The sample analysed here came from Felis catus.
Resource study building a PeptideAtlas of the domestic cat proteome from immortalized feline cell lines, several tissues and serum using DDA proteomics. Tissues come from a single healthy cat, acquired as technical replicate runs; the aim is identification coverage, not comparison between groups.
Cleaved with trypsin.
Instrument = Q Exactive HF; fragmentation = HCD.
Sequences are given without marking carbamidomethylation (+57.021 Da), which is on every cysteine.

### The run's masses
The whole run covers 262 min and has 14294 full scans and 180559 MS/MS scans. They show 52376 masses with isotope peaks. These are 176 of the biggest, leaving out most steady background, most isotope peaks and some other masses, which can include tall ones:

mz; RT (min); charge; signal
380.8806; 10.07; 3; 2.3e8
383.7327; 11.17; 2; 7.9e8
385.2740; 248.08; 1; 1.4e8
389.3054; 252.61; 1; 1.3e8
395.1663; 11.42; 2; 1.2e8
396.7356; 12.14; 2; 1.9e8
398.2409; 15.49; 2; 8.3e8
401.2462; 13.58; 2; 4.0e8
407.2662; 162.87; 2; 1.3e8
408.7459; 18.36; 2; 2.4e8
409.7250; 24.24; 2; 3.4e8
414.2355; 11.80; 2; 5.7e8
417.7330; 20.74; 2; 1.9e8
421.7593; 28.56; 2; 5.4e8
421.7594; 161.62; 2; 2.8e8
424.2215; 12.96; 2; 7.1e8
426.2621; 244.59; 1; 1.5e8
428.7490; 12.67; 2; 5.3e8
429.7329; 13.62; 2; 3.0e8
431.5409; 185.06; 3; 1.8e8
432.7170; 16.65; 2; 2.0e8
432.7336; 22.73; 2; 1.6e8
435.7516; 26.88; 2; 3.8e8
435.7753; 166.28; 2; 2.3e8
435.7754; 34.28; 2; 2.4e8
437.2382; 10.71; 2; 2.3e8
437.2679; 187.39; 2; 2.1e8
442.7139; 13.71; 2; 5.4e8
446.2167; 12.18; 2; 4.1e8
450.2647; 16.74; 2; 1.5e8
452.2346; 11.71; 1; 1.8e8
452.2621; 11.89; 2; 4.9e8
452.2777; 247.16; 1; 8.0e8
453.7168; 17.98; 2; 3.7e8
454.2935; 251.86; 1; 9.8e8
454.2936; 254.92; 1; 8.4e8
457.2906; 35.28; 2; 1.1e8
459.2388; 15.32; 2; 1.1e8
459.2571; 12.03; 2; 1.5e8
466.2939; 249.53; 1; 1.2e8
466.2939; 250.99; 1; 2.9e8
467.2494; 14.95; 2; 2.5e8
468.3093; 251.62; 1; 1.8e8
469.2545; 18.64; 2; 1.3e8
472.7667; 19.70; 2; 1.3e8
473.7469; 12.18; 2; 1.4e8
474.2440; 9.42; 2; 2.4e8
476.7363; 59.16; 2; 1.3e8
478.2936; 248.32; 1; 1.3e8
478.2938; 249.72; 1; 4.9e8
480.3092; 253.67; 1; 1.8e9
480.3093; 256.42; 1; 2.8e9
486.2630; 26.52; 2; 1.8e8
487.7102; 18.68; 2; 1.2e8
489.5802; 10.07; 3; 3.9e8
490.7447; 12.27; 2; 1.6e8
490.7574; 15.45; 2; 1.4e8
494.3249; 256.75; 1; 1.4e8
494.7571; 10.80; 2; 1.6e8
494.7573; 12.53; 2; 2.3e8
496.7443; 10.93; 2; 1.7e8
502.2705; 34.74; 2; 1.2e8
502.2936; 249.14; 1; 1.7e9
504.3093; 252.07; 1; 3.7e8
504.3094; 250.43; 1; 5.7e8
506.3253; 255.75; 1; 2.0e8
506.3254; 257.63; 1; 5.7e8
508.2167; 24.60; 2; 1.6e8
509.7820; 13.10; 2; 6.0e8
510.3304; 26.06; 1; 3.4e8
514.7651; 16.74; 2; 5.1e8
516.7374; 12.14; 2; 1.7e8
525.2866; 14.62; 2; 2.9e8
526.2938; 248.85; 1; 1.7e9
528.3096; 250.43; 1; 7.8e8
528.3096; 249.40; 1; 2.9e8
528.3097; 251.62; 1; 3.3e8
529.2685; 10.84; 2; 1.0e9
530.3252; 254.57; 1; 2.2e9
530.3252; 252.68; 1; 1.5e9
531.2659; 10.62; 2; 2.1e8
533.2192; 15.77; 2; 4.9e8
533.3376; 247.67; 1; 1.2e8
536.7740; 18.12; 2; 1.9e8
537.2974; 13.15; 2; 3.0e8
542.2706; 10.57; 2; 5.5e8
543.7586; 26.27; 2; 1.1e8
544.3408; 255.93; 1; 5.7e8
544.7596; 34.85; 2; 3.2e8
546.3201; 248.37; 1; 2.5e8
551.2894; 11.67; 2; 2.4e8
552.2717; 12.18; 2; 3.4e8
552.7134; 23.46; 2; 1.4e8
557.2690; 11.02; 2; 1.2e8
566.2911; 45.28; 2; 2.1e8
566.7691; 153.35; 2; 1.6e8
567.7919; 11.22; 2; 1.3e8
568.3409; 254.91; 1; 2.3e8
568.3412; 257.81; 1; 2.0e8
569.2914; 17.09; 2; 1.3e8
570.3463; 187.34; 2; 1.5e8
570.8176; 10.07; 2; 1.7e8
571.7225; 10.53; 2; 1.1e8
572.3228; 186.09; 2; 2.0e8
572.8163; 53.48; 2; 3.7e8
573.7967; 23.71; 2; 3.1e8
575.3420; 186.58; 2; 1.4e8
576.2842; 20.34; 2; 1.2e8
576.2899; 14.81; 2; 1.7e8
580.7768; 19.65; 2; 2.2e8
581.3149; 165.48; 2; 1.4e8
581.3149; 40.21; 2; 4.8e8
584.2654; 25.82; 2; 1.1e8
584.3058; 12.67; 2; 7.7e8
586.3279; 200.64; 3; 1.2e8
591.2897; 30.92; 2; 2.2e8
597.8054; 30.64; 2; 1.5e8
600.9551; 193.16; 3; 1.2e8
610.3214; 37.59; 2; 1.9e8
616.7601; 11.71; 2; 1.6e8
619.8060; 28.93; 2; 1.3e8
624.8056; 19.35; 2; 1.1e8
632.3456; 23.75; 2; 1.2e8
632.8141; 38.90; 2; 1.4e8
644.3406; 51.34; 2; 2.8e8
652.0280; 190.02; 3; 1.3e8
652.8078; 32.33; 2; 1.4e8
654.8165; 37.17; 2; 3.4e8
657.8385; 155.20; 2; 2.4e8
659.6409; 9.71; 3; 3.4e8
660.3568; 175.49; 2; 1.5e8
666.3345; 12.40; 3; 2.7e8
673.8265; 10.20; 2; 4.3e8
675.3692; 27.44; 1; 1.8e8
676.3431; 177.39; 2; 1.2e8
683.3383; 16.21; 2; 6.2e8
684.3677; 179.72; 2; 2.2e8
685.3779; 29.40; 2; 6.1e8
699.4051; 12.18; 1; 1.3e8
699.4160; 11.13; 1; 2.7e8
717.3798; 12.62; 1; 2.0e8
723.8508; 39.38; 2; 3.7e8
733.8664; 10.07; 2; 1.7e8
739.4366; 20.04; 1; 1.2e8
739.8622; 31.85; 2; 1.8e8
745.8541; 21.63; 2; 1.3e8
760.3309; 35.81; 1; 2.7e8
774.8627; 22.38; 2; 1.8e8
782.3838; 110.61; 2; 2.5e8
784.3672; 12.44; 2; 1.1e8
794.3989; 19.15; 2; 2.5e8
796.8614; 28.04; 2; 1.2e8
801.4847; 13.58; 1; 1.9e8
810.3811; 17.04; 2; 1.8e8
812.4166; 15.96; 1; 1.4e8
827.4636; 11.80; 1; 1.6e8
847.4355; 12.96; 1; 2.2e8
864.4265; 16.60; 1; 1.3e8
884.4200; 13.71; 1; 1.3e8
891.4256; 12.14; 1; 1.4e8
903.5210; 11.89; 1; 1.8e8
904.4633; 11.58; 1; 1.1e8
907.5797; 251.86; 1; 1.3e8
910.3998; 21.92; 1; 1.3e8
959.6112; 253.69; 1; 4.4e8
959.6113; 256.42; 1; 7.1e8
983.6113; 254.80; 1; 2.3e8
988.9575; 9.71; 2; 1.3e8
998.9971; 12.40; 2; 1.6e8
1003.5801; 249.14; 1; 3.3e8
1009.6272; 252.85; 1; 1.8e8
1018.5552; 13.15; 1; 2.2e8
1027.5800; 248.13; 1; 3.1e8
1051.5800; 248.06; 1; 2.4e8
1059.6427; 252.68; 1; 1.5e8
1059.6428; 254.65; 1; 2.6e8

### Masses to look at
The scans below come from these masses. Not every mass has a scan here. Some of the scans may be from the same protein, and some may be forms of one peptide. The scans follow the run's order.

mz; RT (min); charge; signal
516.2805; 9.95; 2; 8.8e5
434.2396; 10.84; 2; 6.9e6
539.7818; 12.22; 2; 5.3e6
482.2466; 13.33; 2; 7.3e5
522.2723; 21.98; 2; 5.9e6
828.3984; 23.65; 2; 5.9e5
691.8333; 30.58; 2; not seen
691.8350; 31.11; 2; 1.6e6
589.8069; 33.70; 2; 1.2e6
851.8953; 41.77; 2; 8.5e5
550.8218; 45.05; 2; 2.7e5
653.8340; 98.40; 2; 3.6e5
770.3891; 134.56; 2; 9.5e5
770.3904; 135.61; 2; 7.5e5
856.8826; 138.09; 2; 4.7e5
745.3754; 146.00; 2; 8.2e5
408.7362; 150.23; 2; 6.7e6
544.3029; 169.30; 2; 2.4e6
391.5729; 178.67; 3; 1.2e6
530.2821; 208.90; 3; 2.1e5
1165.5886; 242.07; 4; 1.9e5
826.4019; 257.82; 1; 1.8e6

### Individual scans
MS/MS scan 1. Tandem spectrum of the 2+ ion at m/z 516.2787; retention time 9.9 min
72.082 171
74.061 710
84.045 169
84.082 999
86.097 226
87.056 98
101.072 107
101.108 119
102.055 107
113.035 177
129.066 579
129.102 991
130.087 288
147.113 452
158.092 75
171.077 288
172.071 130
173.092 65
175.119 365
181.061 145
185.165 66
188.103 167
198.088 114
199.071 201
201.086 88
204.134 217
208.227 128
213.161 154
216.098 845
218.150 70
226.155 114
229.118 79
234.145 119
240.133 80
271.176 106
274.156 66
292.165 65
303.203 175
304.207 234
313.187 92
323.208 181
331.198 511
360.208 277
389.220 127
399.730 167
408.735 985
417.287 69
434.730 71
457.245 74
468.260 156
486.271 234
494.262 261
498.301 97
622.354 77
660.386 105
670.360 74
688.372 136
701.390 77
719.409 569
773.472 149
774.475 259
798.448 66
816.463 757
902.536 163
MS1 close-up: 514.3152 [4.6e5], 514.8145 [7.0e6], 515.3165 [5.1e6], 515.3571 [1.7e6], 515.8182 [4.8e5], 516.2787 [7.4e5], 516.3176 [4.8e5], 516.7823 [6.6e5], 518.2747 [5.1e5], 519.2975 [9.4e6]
Ranked matches:
- TNPPKYPSK	99%
From: Cadherin domain-containing protein (PCDH1, A0ABI8AH08)
Assigned peaks: 74.061: a1 | 84.082: immonium K-NH3 | 87.056: immonium N | 101.108: immonium K | 129.102: y1-H2O | 130.087: y1-NH3 | 147.113: y1 | 188.103: a2 | 198.088: b2-H2O | 199.071: b2-NH3 | 216.098: b2 | 226.155: internal-PK | 234.145: y2 | 292.165: internal-KY | 313.187: y3-H2O | 323.208: internal-PPK | 331.198: y3 | 360.208: y6++ | 389.220: internal-PKY | 399.730: y7-H2O++ | 408.735: y7++ | 457.245: y8-NH3++ | 486.271: internal-PPKY | 494.262: y4 | 622.354: y5 | 670.360: internal-PPKYPS | 719.409: y6 | 798.448: y7-H2O | 816.463: y7

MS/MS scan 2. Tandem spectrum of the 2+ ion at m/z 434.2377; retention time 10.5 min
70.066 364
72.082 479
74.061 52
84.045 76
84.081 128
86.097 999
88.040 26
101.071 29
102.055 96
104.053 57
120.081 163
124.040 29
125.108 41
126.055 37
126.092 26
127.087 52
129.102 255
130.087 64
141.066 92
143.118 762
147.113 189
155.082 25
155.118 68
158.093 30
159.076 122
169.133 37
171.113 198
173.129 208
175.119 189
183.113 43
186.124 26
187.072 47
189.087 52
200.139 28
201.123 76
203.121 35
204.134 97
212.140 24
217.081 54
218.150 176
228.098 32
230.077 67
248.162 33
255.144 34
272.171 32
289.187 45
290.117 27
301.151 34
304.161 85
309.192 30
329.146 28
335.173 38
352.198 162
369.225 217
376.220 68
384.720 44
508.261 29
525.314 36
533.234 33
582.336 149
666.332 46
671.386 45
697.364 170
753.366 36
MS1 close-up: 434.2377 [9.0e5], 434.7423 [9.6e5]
Ranked matches:
- AVDGGVPPR	99%
From: Cadherin domain-containing protein (PCDH1, A0ABI8AH08)
Assigned peaks: 70.066: immonium P | 72.082: immonium V | 88.040: immonium D | 143.118: a2 | 158.093: y1-NH3 | 171.113: b2 | 175.119: y1 | 230.077: internal-DGG | 255.144: y2-NH3 | 272.171: y2 | 329.146: internal-VDGG | 352.198: y3-NH3 | 369.225: y3 | 525.314: y5 | 582.336: y6 | 697.364: y7

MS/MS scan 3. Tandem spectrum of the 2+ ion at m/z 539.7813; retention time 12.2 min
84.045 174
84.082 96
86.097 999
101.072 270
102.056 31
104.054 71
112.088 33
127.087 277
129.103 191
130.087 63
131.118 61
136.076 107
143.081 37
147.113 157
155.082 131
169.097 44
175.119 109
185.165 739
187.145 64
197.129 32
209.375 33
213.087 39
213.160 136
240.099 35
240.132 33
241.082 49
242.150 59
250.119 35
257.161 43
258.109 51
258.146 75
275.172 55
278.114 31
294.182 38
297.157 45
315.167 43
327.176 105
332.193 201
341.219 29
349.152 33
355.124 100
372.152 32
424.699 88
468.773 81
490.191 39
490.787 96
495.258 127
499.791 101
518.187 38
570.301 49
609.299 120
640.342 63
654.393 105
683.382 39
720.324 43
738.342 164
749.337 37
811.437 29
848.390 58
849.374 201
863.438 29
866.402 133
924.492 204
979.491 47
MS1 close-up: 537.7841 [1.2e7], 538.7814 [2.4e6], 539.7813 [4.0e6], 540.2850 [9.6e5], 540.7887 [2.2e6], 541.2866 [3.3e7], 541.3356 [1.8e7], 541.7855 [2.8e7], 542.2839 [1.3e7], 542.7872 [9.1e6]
Ranked matches:
- VLQENYGQK	99%
From: Farnesyl pyrophosphate synthase (FDPS, A0ABI7WY04)
Assigned peaks: 84.045: immonium E-H2O | 84.082: immonium K-NH3 | 86.097: immonium L/I | 101.072: immonium Q | 102.056: immonium E | 129.103: y1-H2O | 130.087: y1-NH3 | 136.076: immonium Y | 147.113: y1 | 185.165: a2 | 213.160: b2 | 240.099: internal-QE-H2O | 242.150: internal-LQ | 250.119: internal-NY-CO | 257.161: y2-H2O | 258.109: internal-QE | 258.146: y2-NH3 | 275.172: y2 | 278.114: internal-NY | 315.167: y3-NH3 | 332.193: y3 | 341.219: b3 | 349.152: internal-YGQ | 372.152: internal-QEN | 424.699: y7-H2O++ | 495.258: y4 | 609.299: y5 | 738.342: y6 | 848.390: y7-H2O | 849.374: y7-NH3 | 866.402: y7 | 979.491: y8

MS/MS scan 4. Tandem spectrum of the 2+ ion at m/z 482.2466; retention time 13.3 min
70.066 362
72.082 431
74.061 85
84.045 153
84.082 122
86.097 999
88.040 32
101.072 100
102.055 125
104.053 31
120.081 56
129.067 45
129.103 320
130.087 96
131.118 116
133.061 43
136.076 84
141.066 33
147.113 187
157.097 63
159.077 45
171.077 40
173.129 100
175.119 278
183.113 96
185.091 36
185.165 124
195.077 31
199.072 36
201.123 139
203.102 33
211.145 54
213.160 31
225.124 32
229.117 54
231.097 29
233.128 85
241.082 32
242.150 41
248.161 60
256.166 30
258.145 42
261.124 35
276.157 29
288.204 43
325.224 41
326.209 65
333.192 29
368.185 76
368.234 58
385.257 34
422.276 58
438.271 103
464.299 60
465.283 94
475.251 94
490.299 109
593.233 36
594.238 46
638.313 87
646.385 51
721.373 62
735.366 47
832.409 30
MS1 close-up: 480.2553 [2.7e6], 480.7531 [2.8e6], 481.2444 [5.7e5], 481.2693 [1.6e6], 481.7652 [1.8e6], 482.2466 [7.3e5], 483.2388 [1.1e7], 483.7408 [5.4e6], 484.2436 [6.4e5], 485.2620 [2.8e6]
Ranked matches:
- LDPYAQEK	80%
From: Farnesyl pyrophosphate synthase (FDPS, A0ABI7WY04), if the peptide is right
Assigned peaks: 70.066: immonium P | 84.045: immonium E-H2O | 84.082: immonium K-NH3 | 86.097: immonium L/I | 88.040: immonium D | 101.072: immonium Q | 102.055: immonium E | 129.103: y1-H2O | 130.087: y1-NH3 | 136.076: immonium Y | 147.113: y1 | 201.123: a2 | 229.117: b2 | 258.145: y2-H2O | 276.157: y2 | 368.185: y6++ | 475.251: y4 | 638.313: y5 | 735.366: y6

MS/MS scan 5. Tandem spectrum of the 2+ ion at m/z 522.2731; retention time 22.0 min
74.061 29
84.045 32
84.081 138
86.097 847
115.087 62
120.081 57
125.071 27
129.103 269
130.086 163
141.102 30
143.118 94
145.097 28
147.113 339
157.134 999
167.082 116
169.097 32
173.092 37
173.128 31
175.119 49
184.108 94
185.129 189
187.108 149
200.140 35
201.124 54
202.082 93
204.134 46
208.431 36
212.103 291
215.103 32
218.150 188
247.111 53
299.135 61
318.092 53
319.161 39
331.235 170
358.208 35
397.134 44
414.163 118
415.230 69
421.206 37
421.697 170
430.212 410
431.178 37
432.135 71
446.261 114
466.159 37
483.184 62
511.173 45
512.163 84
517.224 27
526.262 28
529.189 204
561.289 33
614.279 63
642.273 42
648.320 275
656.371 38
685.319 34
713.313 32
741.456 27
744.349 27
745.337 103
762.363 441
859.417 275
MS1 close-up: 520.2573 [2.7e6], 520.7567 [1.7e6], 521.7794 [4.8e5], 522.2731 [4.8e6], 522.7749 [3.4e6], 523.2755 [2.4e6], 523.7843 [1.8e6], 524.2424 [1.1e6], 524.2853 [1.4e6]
Ranked matches:
- ALPNSDDLAK	99%
From: Dynamin-like GTPase OPA1, mitochondrial (OPA1, A0ABI7ZJL2)
Assigned peaks: 84.081: immonium K-NH3 | 86.097: immonium L/I | 129.103: y1-H2O | 130.086: y1-NH3 | 147.113: y1 | 157.134: a2 | 184.108: internal-PN-CO | 185.129: b2 | 200.140: y2-H2O | 201.124: y2-NH3 | 202.082: internal-NS | 212.103: internal-PN | 218.150: y2 | 299.135: internal-PNS | 318.092: internal-SDD | 331.235: y3 | 414.163: internal-PNSD | 421.206: y8-H2O++ | 421.697: y8-NH3++ | 430.212: y8++ | 431.178: internal-SDDL | 432.135: internal-NSDD | 446.261: y4 | 529.189: internal-PNSDD | 561.289: y5 | 642.273: internal-PNSDDL | 648.320: y6 | 685.319: a7 | 713.313: b7 | 744.349: y7-H2O | 745.337: y7-NH3 | 762.363: y7 | 859.417: y8

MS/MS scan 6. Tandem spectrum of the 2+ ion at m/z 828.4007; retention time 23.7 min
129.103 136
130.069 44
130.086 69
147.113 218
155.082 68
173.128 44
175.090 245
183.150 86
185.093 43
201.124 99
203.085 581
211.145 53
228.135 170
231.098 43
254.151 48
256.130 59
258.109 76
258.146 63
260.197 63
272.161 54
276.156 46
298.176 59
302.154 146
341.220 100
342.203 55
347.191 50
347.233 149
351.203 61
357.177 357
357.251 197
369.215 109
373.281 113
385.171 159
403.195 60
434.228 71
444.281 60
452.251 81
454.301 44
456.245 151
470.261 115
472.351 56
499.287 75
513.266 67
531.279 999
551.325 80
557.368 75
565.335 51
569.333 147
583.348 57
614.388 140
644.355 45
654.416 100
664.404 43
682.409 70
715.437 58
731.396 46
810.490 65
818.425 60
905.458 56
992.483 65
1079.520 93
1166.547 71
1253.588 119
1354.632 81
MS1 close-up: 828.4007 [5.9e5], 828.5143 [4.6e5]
Ranked matches:
- MAVTSSSSSSSIPSAEK	99%
From: PH domain-containing protein (MPRIP, A0ABI7YER9)
Assigned peaks: 129.103: y1-H2O | 130.086: y1-NH3 | 147.113: y1 | 173.128: internal-VT-CO | 175.090: a2 | 183.150: internal-IP-CO | 185.093: internal-PS | 201.124: internal-VT | 203.085: b2 | 211.145: internal-IP | 254.151: internal-AVT-H2O | 256.130: internal-PSA | 258.146: y2-H2O | 272.161: internal-AVT | 276.156: y2 | 298.176: internal-SIP | 302.154: b3 | 347.191: y3 | 369.215: internal-IPSA | 385.171: internal-PSAE | 403.195: b4 | 434.228: y4 | 513.266: y5-H2O | 531.279: y5 | 644.355: y6 | 731.396: y7 | 818.425: y8 | 905.458: y9 | 992.483: y10 | 1079.520: y11 | 1166.547: y12 | 1253.588: y13 | 1354.632: y14

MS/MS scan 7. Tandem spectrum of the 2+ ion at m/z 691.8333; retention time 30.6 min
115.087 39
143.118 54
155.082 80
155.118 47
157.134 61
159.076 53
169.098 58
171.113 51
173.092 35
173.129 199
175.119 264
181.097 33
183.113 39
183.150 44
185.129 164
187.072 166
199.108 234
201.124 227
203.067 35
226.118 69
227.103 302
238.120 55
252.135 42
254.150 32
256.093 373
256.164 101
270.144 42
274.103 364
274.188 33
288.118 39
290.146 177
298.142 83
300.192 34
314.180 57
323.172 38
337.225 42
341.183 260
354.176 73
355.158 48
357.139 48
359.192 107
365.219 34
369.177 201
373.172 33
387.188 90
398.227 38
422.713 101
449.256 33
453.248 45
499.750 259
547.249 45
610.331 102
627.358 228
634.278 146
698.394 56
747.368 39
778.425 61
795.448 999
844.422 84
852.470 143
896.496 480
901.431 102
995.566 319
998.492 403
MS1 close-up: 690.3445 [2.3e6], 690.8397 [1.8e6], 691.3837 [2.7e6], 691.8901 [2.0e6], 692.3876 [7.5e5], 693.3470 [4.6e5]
Ranked matches:
- GTPEPGPLSAADDR	99%
From: Aspartyl aminopeptidase (DNPEP, A0ABI7XXC0)
Assigned peaks: 159.076: b2 | 175.119: y1 | 238.120: b3-H2O | 252.135: internal-PGP | 290.146: y2 | 365.219: internal-PGPL | 422.713: y8++ | 499.750: y10++ | 547.249: y5 | 634.278: y6 | 747.368: y7 | 844.422: y8 | 901.431: y9 | 998.492: y10
Likely interfering peptide: ADSIVTPAPQQVR, charge 2, m/z 691.38; its peaks: 187.072: b2 | 274.103: b3 | 274.188: y2 | 387.188: b4 | 627.358: y5 | 698.394: y6 | 795.448: y7 | 896.496: y8 | 995.566: y9

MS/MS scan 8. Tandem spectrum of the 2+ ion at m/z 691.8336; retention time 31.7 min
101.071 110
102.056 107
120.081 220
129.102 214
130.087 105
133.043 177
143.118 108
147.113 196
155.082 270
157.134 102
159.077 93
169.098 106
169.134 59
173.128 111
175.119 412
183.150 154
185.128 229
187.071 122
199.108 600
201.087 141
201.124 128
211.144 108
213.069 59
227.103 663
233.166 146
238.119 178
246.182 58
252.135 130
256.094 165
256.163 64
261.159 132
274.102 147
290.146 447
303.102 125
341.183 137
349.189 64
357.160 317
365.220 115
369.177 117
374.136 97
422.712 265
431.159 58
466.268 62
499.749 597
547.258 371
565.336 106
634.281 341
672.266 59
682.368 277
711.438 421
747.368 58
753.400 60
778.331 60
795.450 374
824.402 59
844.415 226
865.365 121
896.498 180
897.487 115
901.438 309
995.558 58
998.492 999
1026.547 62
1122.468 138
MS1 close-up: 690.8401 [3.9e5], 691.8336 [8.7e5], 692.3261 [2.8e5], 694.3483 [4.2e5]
Same precursor as scan 7. Recurring here: that scan's y2, y6, y7, y8, y8++, y9, y10 and y10++.
Ranked matches:
- GTPEPGPLSAADDR	99%
From: Aspartyl aminopeptidase (DNPEP, A0ABI7XXC0)
Assigned peaks: 102.056: immonium E | 159.077: b2 | 175.119: y1 | 238.119: b3-H2O | 252.135: internal-PGP | 290.146: y2 | 365.220: internal-PGPL | 422.712: y8++ | 499.749: y10++ | 634.281: y6 | 747.368: y7 | 844.415: y8 | 901.438: y9 | 998.492: y10
Likely interfering peptide: ADSIVTPAPQQVR, charge 2, m/z 691.38; its peaks: 187.071: b2 | 274.102: b3 | 795.450: y7 | 896.498: y8 | 995.558: y9

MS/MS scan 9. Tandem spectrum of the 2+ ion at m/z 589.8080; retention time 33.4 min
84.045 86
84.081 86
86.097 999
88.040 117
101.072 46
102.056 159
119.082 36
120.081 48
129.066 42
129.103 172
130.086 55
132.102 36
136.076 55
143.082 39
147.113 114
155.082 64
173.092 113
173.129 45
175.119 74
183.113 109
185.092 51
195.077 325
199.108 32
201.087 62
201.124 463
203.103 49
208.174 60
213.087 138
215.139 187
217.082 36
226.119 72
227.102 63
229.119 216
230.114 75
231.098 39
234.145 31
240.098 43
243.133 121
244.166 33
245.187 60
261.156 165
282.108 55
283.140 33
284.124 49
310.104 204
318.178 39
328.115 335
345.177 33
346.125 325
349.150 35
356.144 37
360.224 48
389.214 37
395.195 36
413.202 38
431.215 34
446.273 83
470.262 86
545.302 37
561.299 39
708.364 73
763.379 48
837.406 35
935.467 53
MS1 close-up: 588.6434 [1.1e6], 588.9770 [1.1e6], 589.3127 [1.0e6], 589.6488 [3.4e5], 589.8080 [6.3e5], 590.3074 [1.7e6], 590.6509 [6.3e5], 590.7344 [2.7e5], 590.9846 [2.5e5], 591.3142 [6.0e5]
Ranked matches:
- EVLEYNAVGGK	99%
From: Farnesyl pyrophosphate synthase (FDPS, A0ABI7WY04)
Assigned peaks: 84.045: immonium E-H2O | 84.081: immonium K-NH3 | 86.097: immonium L/I | 102.056: a1 | 129.103: y1-H2O | 130.086: y1-NH3 | 136.076: immonium Y | 147.113: y1 | 201.124: a2 | 229.119: b2 | 261.156: y3 | 349.150: internal-YNA | 360.224: y4 | 545.302: y6 | 708.364: y7 | 837.406: y8

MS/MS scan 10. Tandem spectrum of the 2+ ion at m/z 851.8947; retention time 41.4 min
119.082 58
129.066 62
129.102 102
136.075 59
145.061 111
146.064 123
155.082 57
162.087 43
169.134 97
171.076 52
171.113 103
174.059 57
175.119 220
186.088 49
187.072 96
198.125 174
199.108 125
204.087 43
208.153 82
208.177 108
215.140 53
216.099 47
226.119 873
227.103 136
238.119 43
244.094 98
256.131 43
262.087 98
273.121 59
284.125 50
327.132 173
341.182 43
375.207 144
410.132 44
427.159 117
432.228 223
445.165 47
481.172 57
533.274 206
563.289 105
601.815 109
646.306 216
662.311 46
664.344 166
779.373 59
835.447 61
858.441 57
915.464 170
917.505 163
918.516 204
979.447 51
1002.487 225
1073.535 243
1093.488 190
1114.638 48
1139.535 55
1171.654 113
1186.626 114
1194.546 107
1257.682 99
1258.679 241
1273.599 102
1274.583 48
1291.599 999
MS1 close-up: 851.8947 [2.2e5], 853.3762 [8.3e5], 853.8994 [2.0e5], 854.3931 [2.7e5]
Ranked matches:
- DAPQPTGGEADSMTGLR	99%
From: PH domain-containing protein (MPRIP, A0ABI7YER9)
Assigned peaks: 175.119: y1 | 187.072: b2 | 216.099: internal-TGG | 244.094: internal-GGE | 256.131: a3 | 284.125: b3 | 646.306: y13++ | 664.344: y6 | 779.373: y7 | 979.447: y9 | 1093.488: y11 | 1194.546: y12 | 1273.599: y13-H2O | 1274.583: y13-NH3 | 1291.599: y13

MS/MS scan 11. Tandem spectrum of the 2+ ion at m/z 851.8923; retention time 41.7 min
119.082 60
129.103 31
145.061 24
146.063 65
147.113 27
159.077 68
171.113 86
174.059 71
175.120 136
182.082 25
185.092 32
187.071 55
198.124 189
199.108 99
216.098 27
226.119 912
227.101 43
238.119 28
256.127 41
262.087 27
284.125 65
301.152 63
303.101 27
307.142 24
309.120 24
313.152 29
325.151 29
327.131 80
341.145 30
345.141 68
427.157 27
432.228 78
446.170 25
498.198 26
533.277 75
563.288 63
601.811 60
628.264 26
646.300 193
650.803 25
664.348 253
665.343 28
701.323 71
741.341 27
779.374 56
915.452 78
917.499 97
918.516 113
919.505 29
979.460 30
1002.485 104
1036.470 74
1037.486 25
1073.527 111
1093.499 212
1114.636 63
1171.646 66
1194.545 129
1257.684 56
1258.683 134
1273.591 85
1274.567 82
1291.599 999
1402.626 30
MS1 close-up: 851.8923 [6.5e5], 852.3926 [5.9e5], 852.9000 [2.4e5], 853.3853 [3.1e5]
Same precursor as scan 10 and at about the same time. Recurring here: scan 10's y1, y6, y7, y9, y11, y12, y13 and y13++.
Ranked matches:
- DAPQPTGGEADSMTGLR	99%
From: PH domain-containing protein (MPRIP, A0ABI7YER9)
Assigned peaks: 159.077: a2 | 171.113: internal-GL | 175.120: y1 | 187.071: b2 | 198.124: internal-PQ-CO | 199.108: internal-PT | 216.098: internal-TGG | 226.119: internal-PQ | 256.127: a3 | 284.125: b3 | 313.152: internal-PTGG | 345.141: internal-TGGE | 646.300: y13++ | 664.348: y6 | 701.323: y14-H2O++ | 779.374: y7 | 979.460: y9 | 1036.470: y10 | 1093.499: y11 | 1194.545: y12 | 1273.591: y13-H2O | 1274.567: y13-NH3 | 1291.599: y13 | 1402.626: y14-NH3

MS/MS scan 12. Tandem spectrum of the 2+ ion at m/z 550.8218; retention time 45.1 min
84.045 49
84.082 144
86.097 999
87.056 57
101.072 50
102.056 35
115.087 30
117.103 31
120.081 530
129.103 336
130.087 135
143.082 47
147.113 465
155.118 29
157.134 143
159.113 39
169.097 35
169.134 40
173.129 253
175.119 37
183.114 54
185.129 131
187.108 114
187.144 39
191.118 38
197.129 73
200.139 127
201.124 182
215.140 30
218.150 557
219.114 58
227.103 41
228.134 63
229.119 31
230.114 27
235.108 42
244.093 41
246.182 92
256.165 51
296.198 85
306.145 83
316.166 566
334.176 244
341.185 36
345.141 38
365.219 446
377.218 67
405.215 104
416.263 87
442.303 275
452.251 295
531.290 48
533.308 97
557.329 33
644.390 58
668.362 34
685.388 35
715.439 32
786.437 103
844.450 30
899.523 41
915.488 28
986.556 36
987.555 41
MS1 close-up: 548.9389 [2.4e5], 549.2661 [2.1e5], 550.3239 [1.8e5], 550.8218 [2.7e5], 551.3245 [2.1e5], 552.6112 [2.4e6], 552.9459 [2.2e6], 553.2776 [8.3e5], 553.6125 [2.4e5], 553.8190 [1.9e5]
Ranked matches:
- LSLTQDPVVK with an M+1 precursor	90%
From: Heat shock protein family A (Hsp70) member 4 like (HSPA4L, A0ABI7XGG8)
Assigned peaks: 84.045: immonium Q-NH3 | 84.082: immonium K-NH3 | 86.097: immonium L/I | 101.072: immonium Q | 129.103: y1-H2O | 130.087: y1-NH3 | 147.113: y1 | 173.129: a2 | 183.114: b2-H2O | 201.124: b2 | 246.182: y2 | 296.198: b3-H2O | 345.141: internal-TQD | 442.303: y4 | 557.329: y5 | 668.362: y6-NH3 | 685.388: y6 | 786.437: y7 | 899.523: y8 | 986.556: y9 | 987.555: y9 M+1

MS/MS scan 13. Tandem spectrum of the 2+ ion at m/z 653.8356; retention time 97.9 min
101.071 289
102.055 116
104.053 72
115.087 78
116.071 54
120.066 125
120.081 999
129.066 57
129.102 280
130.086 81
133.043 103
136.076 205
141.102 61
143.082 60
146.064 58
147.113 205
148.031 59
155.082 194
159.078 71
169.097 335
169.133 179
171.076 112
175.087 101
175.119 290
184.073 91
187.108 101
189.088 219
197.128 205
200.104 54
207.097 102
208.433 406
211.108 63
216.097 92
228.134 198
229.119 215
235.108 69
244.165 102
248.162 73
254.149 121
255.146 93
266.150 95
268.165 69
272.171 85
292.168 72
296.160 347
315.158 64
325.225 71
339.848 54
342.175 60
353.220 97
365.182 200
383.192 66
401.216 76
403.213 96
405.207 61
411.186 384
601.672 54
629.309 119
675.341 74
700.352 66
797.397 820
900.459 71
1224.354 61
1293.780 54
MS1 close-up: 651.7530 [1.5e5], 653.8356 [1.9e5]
Ranked matches:
- (pyro)-QALDVPAPEMPR	95%
From: Mitochondrial potassium channel ATP-binding subunit (ABCB8, A0ABI7ZVY7)
Assigned peaks: 101.071: immonium Q | 102.055: immonium E | 104.053: immonium M | 155.082: a2 | 175.119: y1 | 255.146: y2-NH3 | 266.150: internal-PAP | 268.165: a3 | 272.171: y2 | 296.160: b3 | 383.192: a4 | 403.213: y3 | 411.186: b4 | 629.309: y5 | 700.352: y6 | 797.397: y7

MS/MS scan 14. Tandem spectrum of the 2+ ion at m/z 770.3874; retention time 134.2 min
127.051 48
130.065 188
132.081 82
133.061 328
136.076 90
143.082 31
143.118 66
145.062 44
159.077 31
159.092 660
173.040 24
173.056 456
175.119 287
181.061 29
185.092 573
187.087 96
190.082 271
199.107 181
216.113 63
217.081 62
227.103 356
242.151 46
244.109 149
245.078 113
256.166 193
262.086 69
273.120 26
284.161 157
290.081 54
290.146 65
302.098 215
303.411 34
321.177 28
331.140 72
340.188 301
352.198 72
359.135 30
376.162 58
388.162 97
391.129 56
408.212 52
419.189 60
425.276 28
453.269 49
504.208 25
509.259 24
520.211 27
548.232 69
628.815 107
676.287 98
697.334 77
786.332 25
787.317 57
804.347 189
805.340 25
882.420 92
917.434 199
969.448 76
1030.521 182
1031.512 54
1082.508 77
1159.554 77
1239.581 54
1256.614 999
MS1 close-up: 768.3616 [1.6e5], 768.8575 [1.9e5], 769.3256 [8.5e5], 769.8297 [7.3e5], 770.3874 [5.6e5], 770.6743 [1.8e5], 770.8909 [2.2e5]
Ranked matches:
- (ac)-AAVPELLQQEEDR	99%
From: Sorting nexin (SNX5, A0ABI7VX77)
Assigned peaks: 175.119: y1 | 185.092: b2 | 199.107: internal-PE-CO | 217.081: internal-ED-CO | 227.103: internal-PE | 242.151: internal-LQ | 245.078: internal-ED | 256.166: a3 | 273.120: y2-NH3 | 284.161: b3 | 290.146: y2 | 340.188: internal-PEL | 419.189: y3 | 453.269: internal-PELL | 548.232: y4 | 628.815: y10++ | 676.287: y5 | 786.332: y6-H2O | 787.317: y6-NH3 | 804.347: y6 | 917.434: y7 | 1030.521: y8 | 1159.554: y9 | 1239.581: y10-NH3 | 1256.614: y10

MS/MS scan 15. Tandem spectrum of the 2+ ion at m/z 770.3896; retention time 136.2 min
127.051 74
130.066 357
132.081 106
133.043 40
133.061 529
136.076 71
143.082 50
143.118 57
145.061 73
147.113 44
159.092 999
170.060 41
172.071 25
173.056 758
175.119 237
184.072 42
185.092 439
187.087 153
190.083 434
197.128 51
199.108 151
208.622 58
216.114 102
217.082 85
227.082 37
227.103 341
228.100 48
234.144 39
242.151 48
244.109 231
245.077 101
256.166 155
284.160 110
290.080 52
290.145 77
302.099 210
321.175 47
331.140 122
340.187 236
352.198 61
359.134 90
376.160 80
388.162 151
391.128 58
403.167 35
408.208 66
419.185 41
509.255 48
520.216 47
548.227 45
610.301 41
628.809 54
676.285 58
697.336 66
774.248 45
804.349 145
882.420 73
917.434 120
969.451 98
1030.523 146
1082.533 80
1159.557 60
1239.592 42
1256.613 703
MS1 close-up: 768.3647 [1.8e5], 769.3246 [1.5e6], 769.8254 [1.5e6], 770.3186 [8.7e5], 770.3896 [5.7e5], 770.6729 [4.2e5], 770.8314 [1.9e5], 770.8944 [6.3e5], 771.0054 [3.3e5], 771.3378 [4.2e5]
Same precursor as scan 14, but 2 min later. Recurring here: that scan's y4, y5, y6, y7, y8, y9, y10 and y10++.
Ranked matches:
- (ac)-AAVPELLQQEEDR	99%
From: Sorting nexin (SNX5, A0ABI7VX77)
Assigned peaks: 175.119: y1 | 185.092: b2 | 256.166: a3 | 284.160: b3 | 290.145: y2 | 340.187: internal-PEL | 419.185: y3 | 548.227: y4 | 628.809: y10++ | 676.285: y5 | 804.349: y6 | 917.434: y7 | 1030.523: y8 | 1159.557: y9 | 1239.592: y10-NH3 | 1256.613: y10

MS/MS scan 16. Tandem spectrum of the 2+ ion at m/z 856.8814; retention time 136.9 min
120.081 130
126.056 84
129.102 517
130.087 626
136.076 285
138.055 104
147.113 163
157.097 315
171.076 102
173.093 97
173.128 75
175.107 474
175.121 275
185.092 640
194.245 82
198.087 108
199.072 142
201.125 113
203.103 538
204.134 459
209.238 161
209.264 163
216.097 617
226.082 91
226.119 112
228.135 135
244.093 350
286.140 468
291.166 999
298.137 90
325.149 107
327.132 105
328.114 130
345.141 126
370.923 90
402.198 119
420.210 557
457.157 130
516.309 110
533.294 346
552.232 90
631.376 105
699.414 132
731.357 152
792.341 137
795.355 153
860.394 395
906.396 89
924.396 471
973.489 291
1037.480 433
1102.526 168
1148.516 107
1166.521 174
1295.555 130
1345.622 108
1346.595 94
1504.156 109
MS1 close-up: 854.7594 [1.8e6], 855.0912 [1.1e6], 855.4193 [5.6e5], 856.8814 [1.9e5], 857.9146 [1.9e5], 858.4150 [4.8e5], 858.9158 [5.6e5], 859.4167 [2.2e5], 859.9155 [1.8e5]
Ranked matches:
- TTTNEELEDM(ox)LESGK	99%
From: Syntaxin-1B (STX1B, A0ABI7XIR9)
Assigned peaks: 129.102: y1-H2O | 130.087: y1-NH3 | 147.113: y1 | 175.107: a2 | 185.092: b2-H2O | 198.087: internal-TN-H2O | 203.103: b2 | 204.134: y2 | 216.097: internal-TN | 226.082: internal-NE-H2O | 244.093: internal-NE | 286.140: b3-H2O | 291.166: y3 | 327.132: internal-TNE-H2O | 345.141: internal-TNE | 402.198: y4-H2O | 420.210: y4 | 533.294: y5 | 731.357: y7-CH4SO | 795.355: y7 | 860.394: y8-CH4SO | 906.396: y8-H2O | 924.396: y8 | 973.489: y9-CH4SO | 1037.480: y9 | 1102.526: y10-CH4SO | 1148.516: y10-H2O | 1166.521: y10 | 1295.555: y11

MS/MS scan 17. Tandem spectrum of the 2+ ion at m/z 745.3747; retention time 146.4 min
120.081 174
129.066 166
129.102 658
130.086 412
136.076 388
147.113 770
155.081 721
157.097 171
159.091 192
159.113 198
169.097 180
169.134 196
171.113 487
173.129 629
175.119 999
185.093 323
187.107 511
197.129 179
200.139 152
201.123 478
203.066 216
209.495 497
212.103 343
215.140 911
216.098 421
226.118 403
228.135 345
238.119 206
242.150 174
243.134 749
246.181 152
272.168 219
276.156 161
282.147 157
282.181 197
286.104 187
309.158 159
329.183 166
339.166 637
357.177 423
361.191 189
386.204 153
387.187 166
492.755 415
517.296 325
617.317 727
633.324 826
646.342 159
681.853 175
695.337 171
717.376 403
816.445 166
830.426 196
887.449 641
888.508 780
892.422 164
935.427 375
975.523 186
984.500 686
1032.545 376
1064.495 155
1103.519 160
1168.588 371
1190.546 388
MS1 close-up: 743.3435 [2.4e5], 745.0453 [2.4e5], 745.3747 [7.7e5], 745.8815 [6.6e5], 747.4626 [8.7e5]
Ranked matches:
- VSLSDGDVAELQEK	99%
From: PH domain-containing protein (MPRIP, A0ABI7YER9)
Assigned peaks: 129.102: y1-H2O | 130.086: y1-NH3 | 147.113: y1 | 159.113: a2 | 169.097: b2-H2O | 187.107: b2 | 276.156: y2 | 282.181: b3-H2O | 386.204: y3-H2O | 387.187: y3-NH3 | 517.296: y4 | 646.342: y5 | 717.376: y6 | 816.445: y7 | 1103.519: y10 | 1190.546: y11

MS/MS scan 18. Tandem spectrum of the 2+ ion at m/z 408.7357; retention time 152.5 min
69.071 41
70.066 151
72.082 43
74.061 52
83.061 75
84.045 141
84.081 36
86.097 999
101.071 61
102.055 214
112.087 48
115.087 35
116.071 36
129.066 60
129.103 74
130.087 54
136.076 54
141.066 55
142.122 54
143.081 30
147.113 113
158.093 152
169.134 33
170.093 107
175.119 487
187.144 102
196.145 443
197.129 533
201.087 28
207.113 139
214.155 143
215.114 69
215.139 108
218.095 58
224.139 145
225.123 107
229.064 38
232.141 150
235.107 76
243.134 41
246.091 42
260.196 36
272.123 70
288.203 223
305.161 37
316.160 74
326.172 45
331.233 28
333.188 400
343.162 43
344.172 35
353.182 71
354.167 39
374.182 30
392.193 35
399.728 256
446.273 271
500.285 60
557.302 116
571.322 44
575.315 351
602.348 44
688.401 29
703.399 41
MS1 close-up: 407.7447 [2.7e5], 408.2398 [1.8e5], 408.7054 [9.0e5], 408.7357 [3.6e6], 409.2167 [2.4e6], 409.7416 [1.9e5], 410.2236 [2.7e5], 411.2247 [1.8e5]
Ranked matches:
- QLEITGR	99%
From: Syntaxin-1B (STX1B, A0ABI7XIR9)
Assigned peaks: 74.061: immonium T | 84.045: immonium E-H2O | 86.097: immonium L/I | 101.071: a1 | 102.055: immonium E | 112.087: immonium R-NH3 | 158.093: y1-NH3 | 175.119: y1 | 187.144: internal-IT-CO | 197.129: internal-IT-H2O | 214.155: a2 | 215.114: y2-NH3 | 215.139: internal-IT | 224.139: b2-H2O | 225.123: b2-NH3 | 232.141: y2 | 243.134: internal-LE | 316.160: y3-NH3 | 333.188: y3 | 353.182: b3-H2O | 354.167: b3-NH3 | 399.728: p-H2O++ | 446.273: y4 | 557.302: y5-H2O | 575.315: y5 | 688.401: y6

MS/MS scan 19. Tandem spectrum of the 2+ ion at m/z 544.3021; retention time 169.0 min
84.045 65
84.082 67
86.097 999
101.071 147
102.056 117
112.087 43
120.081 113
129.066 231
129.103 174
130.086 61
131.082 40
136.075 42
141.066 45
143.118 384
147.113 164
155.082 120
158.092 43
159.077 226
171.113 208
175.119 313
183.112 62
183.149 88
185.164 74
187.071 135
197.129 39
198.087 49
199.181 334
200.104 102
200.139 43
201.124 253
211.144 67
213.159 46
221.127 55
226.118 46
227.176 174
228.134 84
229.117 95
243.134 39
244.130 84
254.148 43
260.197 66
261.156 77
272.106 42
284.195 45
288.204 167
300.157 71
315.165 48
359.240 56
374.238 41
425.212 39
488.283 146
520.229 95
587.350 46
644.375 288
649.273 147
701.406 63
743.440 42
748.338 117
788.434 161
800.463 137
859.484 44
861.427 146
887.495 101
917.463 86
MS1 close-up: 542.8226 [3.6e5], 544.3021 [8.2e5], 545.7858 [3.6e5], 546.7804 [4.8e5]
Ranked matches:
- GLESNVAELR	90%
From: Lamin B2 (LMNB2, A0ABI7YKX7)
Assigned peaks: 84.045: immonium E-H2O | 86.097: immonium L/I | 102.056: immonium E | 112.087: immonium R-NH3 | 143.118: a2 | 158.092: y1-NH3 | 171.113: b2 | 175.119: y1 | 288.204: y2 | 300.157: b3 | 488.283: y4 | 587.350: y5 | 701.406: y6 | 788.434: y7 | 917.463: y8

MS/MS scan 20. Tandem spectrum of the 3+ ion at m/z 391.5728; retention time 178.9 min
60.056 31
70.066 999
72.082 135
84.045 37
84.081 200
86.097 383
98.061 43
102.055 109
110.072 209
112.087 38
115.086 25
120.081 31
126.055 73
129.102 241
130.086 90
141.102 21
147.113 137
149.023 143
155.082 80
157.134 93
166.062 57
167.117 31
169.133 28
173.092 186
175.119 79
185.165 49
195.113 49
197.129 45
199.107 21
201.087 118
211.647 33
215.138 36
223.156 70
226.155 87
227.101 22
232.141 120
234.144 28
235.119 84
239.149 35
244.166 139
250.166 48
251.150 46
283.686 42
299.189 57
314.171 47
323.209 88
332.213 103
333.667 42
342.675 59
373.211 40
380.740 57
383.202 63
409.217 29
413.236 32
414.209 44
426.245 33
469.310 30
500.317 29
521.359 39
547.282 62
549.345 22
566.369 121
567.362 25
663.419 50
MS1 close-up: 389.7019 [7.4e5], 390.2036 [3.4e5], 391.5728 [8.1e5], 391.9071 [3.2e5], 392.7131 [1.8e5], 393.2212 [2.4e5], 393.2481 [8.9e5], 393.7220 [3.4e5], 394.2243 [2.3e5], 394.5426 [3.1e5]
Ranked matches:
- AEIVPPPPKPK	99%
From: Dihydrolipoamide acetyltransferase component of pyruvate dehydrogenase complex (DBT, A0ABI7YYP4)
Assigned peaks: 70.066: immonium P | 72.082: immonium V | 84.045: immonium E-H2O | 84.081: immonium K-NH3 | 86.097: immonium L/I | 102.055: immonium E | 129.102: y1-H2O | 130.086: y1-NH3 | 147.113: y1 | 167.117: internal-PP-CO | 169.133: internal-VP-CO | 173.092: a2 | 195.113: internal-PP | 197.129: internal-VP | 201.087: b2 | 226.155: y2-H2O | 244.166: y2 | 283.686: y5++ | 314.171: b3 | 323.209: internal-PPK | 332.213: y6++ | 380.740: y7++ | 413.236: b4 | 469.310: y4 | 549.345: y5-NH3 | 566.369: y5 | 663.419: y6

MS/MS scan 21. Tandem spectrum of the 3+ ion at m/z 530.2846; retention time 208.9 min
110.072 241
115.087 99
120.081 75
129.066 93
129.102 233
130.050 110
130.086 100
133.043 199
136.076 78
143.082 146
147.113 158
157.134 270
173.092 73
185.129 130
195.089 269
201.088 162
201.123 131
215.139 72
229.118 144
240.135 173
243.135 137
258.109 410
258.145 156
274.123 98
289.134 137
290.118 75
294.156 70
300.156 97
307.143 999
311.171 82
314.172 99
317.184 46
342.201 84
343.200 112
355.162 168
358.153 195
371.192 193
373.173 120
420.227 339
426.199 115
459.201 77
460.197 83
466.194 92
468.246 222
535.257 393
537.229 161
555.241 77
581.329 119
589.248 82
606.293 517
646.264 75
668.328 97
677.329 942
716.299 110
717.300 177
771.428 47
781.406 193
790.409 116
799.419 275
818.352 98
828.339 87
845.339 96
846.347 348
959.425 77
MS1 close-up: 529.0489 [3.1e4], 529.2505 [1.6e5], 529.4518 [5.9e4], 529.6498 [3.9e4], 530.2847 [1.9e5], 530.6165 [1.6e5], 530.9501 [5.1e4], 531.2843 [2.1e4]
Ranked matches:
- EKDILEAIAADLCK	99%
From: Aldehyde dehydrogenase (ALDH3A2, A0ABI7XY13)
Assigned peaks: 115.087: internal-AA-CO | 129.102: y1-H2O | 130.086: y1-NH3 | 133.043: immonium C(cam) | 143.082: internal-AA | 147.113: y1 | 157.134: internal-AI-CO | 173.092: internal-EA-CO | 185.129: internal-AI | 201.088: internal-EA | 201.123: internal-DI-CO | 215.139: internal-LE-CO | 229.118: internal-DI | 240.135: b2-H2O | 243.135: internal-LE | 258.109: internal-AAD | 258.145: b2 | 274.123: internal-LC | 289.134: y2-H2O | 290.118: y2-NH3 | 300.156: internal-ADL | 307.143: y2 | 314.172: internal-LEA | 342.201: internal-DIL | 355.162: b3-H2O | 371.192: internal-IAAD | 373.173: b3 | 420.227: y3 | 468.246: b4-H2O | 535.257: y4 | 581.329: b5-H2O | 606.293: y5 | 677.329: y6 | 771.428: a7 | 781.406: b7-H2O | 790.409: y7 | 799.419: b7

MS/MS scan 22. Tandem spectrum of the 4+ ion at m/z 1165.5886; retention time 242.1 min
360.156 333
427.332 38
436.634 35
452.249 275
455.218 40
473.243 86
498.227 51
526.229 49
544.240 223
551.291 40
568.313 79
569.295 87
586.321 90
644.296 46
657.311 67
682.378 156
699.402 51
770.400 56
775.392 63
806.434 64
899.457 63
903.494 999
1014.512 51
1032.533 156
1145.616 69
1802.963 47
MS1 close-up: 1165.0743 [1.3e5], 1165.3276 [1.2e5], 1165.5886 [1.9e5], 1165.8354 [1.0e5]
Ranked matches: no peptide assigned

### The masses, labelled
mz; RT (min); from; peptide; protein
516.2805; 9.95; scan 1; TNPPKYPSK; PCDH1
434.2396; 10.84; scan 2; AVDGGVPPR; PCDH1
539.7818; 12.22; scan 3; VLQENYGQK; FDPS
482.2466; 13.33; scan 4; LDPYAQEK (uncertain); FDPS, if the peptide is right
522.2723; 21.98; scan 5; ALPNSDDLAK; OPA1
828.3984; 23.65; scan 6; MAVTSSSSSSSIPSAEK; MPRIP
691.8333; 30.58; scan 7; GTPEPGPLSAADDR; DNPEP
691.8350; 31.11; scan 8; GTPEPGPLSAADDR; DNPEP
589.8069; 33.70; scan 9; EVLEYNAVGGK; FDPS
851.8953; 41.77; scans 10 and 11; DAPQPTGGEADSMTGLR; MPRIP
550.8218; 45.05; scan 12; LSLTQDPVVK with an M+1 precursor; HSPA4L
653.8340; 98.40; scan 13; (pyro)-QALDVPAPEMPR; ABCB8
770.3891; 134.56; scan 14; (ac)-AAVPELLQQEEDR; SNX5
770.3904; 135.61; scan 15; (ac)-AAVPELLQQEEDR; SNX5
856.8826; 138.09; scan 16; TTTNEELEDM(ox)LESGK; STX1B
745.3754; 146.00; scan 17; VSLSDGDVAELQEK; MPRIP
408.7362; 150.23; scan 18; QLEITGR; STX1B
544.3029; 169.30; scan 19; GLESNVAELR; LMNB2
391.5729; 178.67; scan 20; AEIVPPPPKPK; DBT
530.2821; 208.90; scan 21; EKDILEAIAADLCK; ALDH3A2
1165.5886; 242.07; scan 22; unlabelled; -
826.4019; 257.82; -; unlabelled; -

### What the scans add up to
- Scans 1 and 2: 2 peptides of Cadherin domain-containing protein (PCDH1, A0ABI8AH08). These scans cover residues 687-695 and 1024-1032 of its 1237 residues.
- Scans 3 and 9: 2 peptides of Farnesyl pyrophosphate synthase (FDPS, A0ABI7WY04). These scans cover residues 233-243 and 471-479 of its 539 residues. Scan 4 may belong here too.
- Scans 6, 10, 11 and 17: 3 peptides of PH domain-containing protein (MPRIP, A0ABI7YER9). These scans cover residues 175-191, 1049-1062 and 2000-2016 of its 2374 residues.
- Scans 16 and 18: 2 peptides of Syntaxin-1B (STX1B, A0ABI7XIR9). These scans cover residues 146-167 of its 283 residues.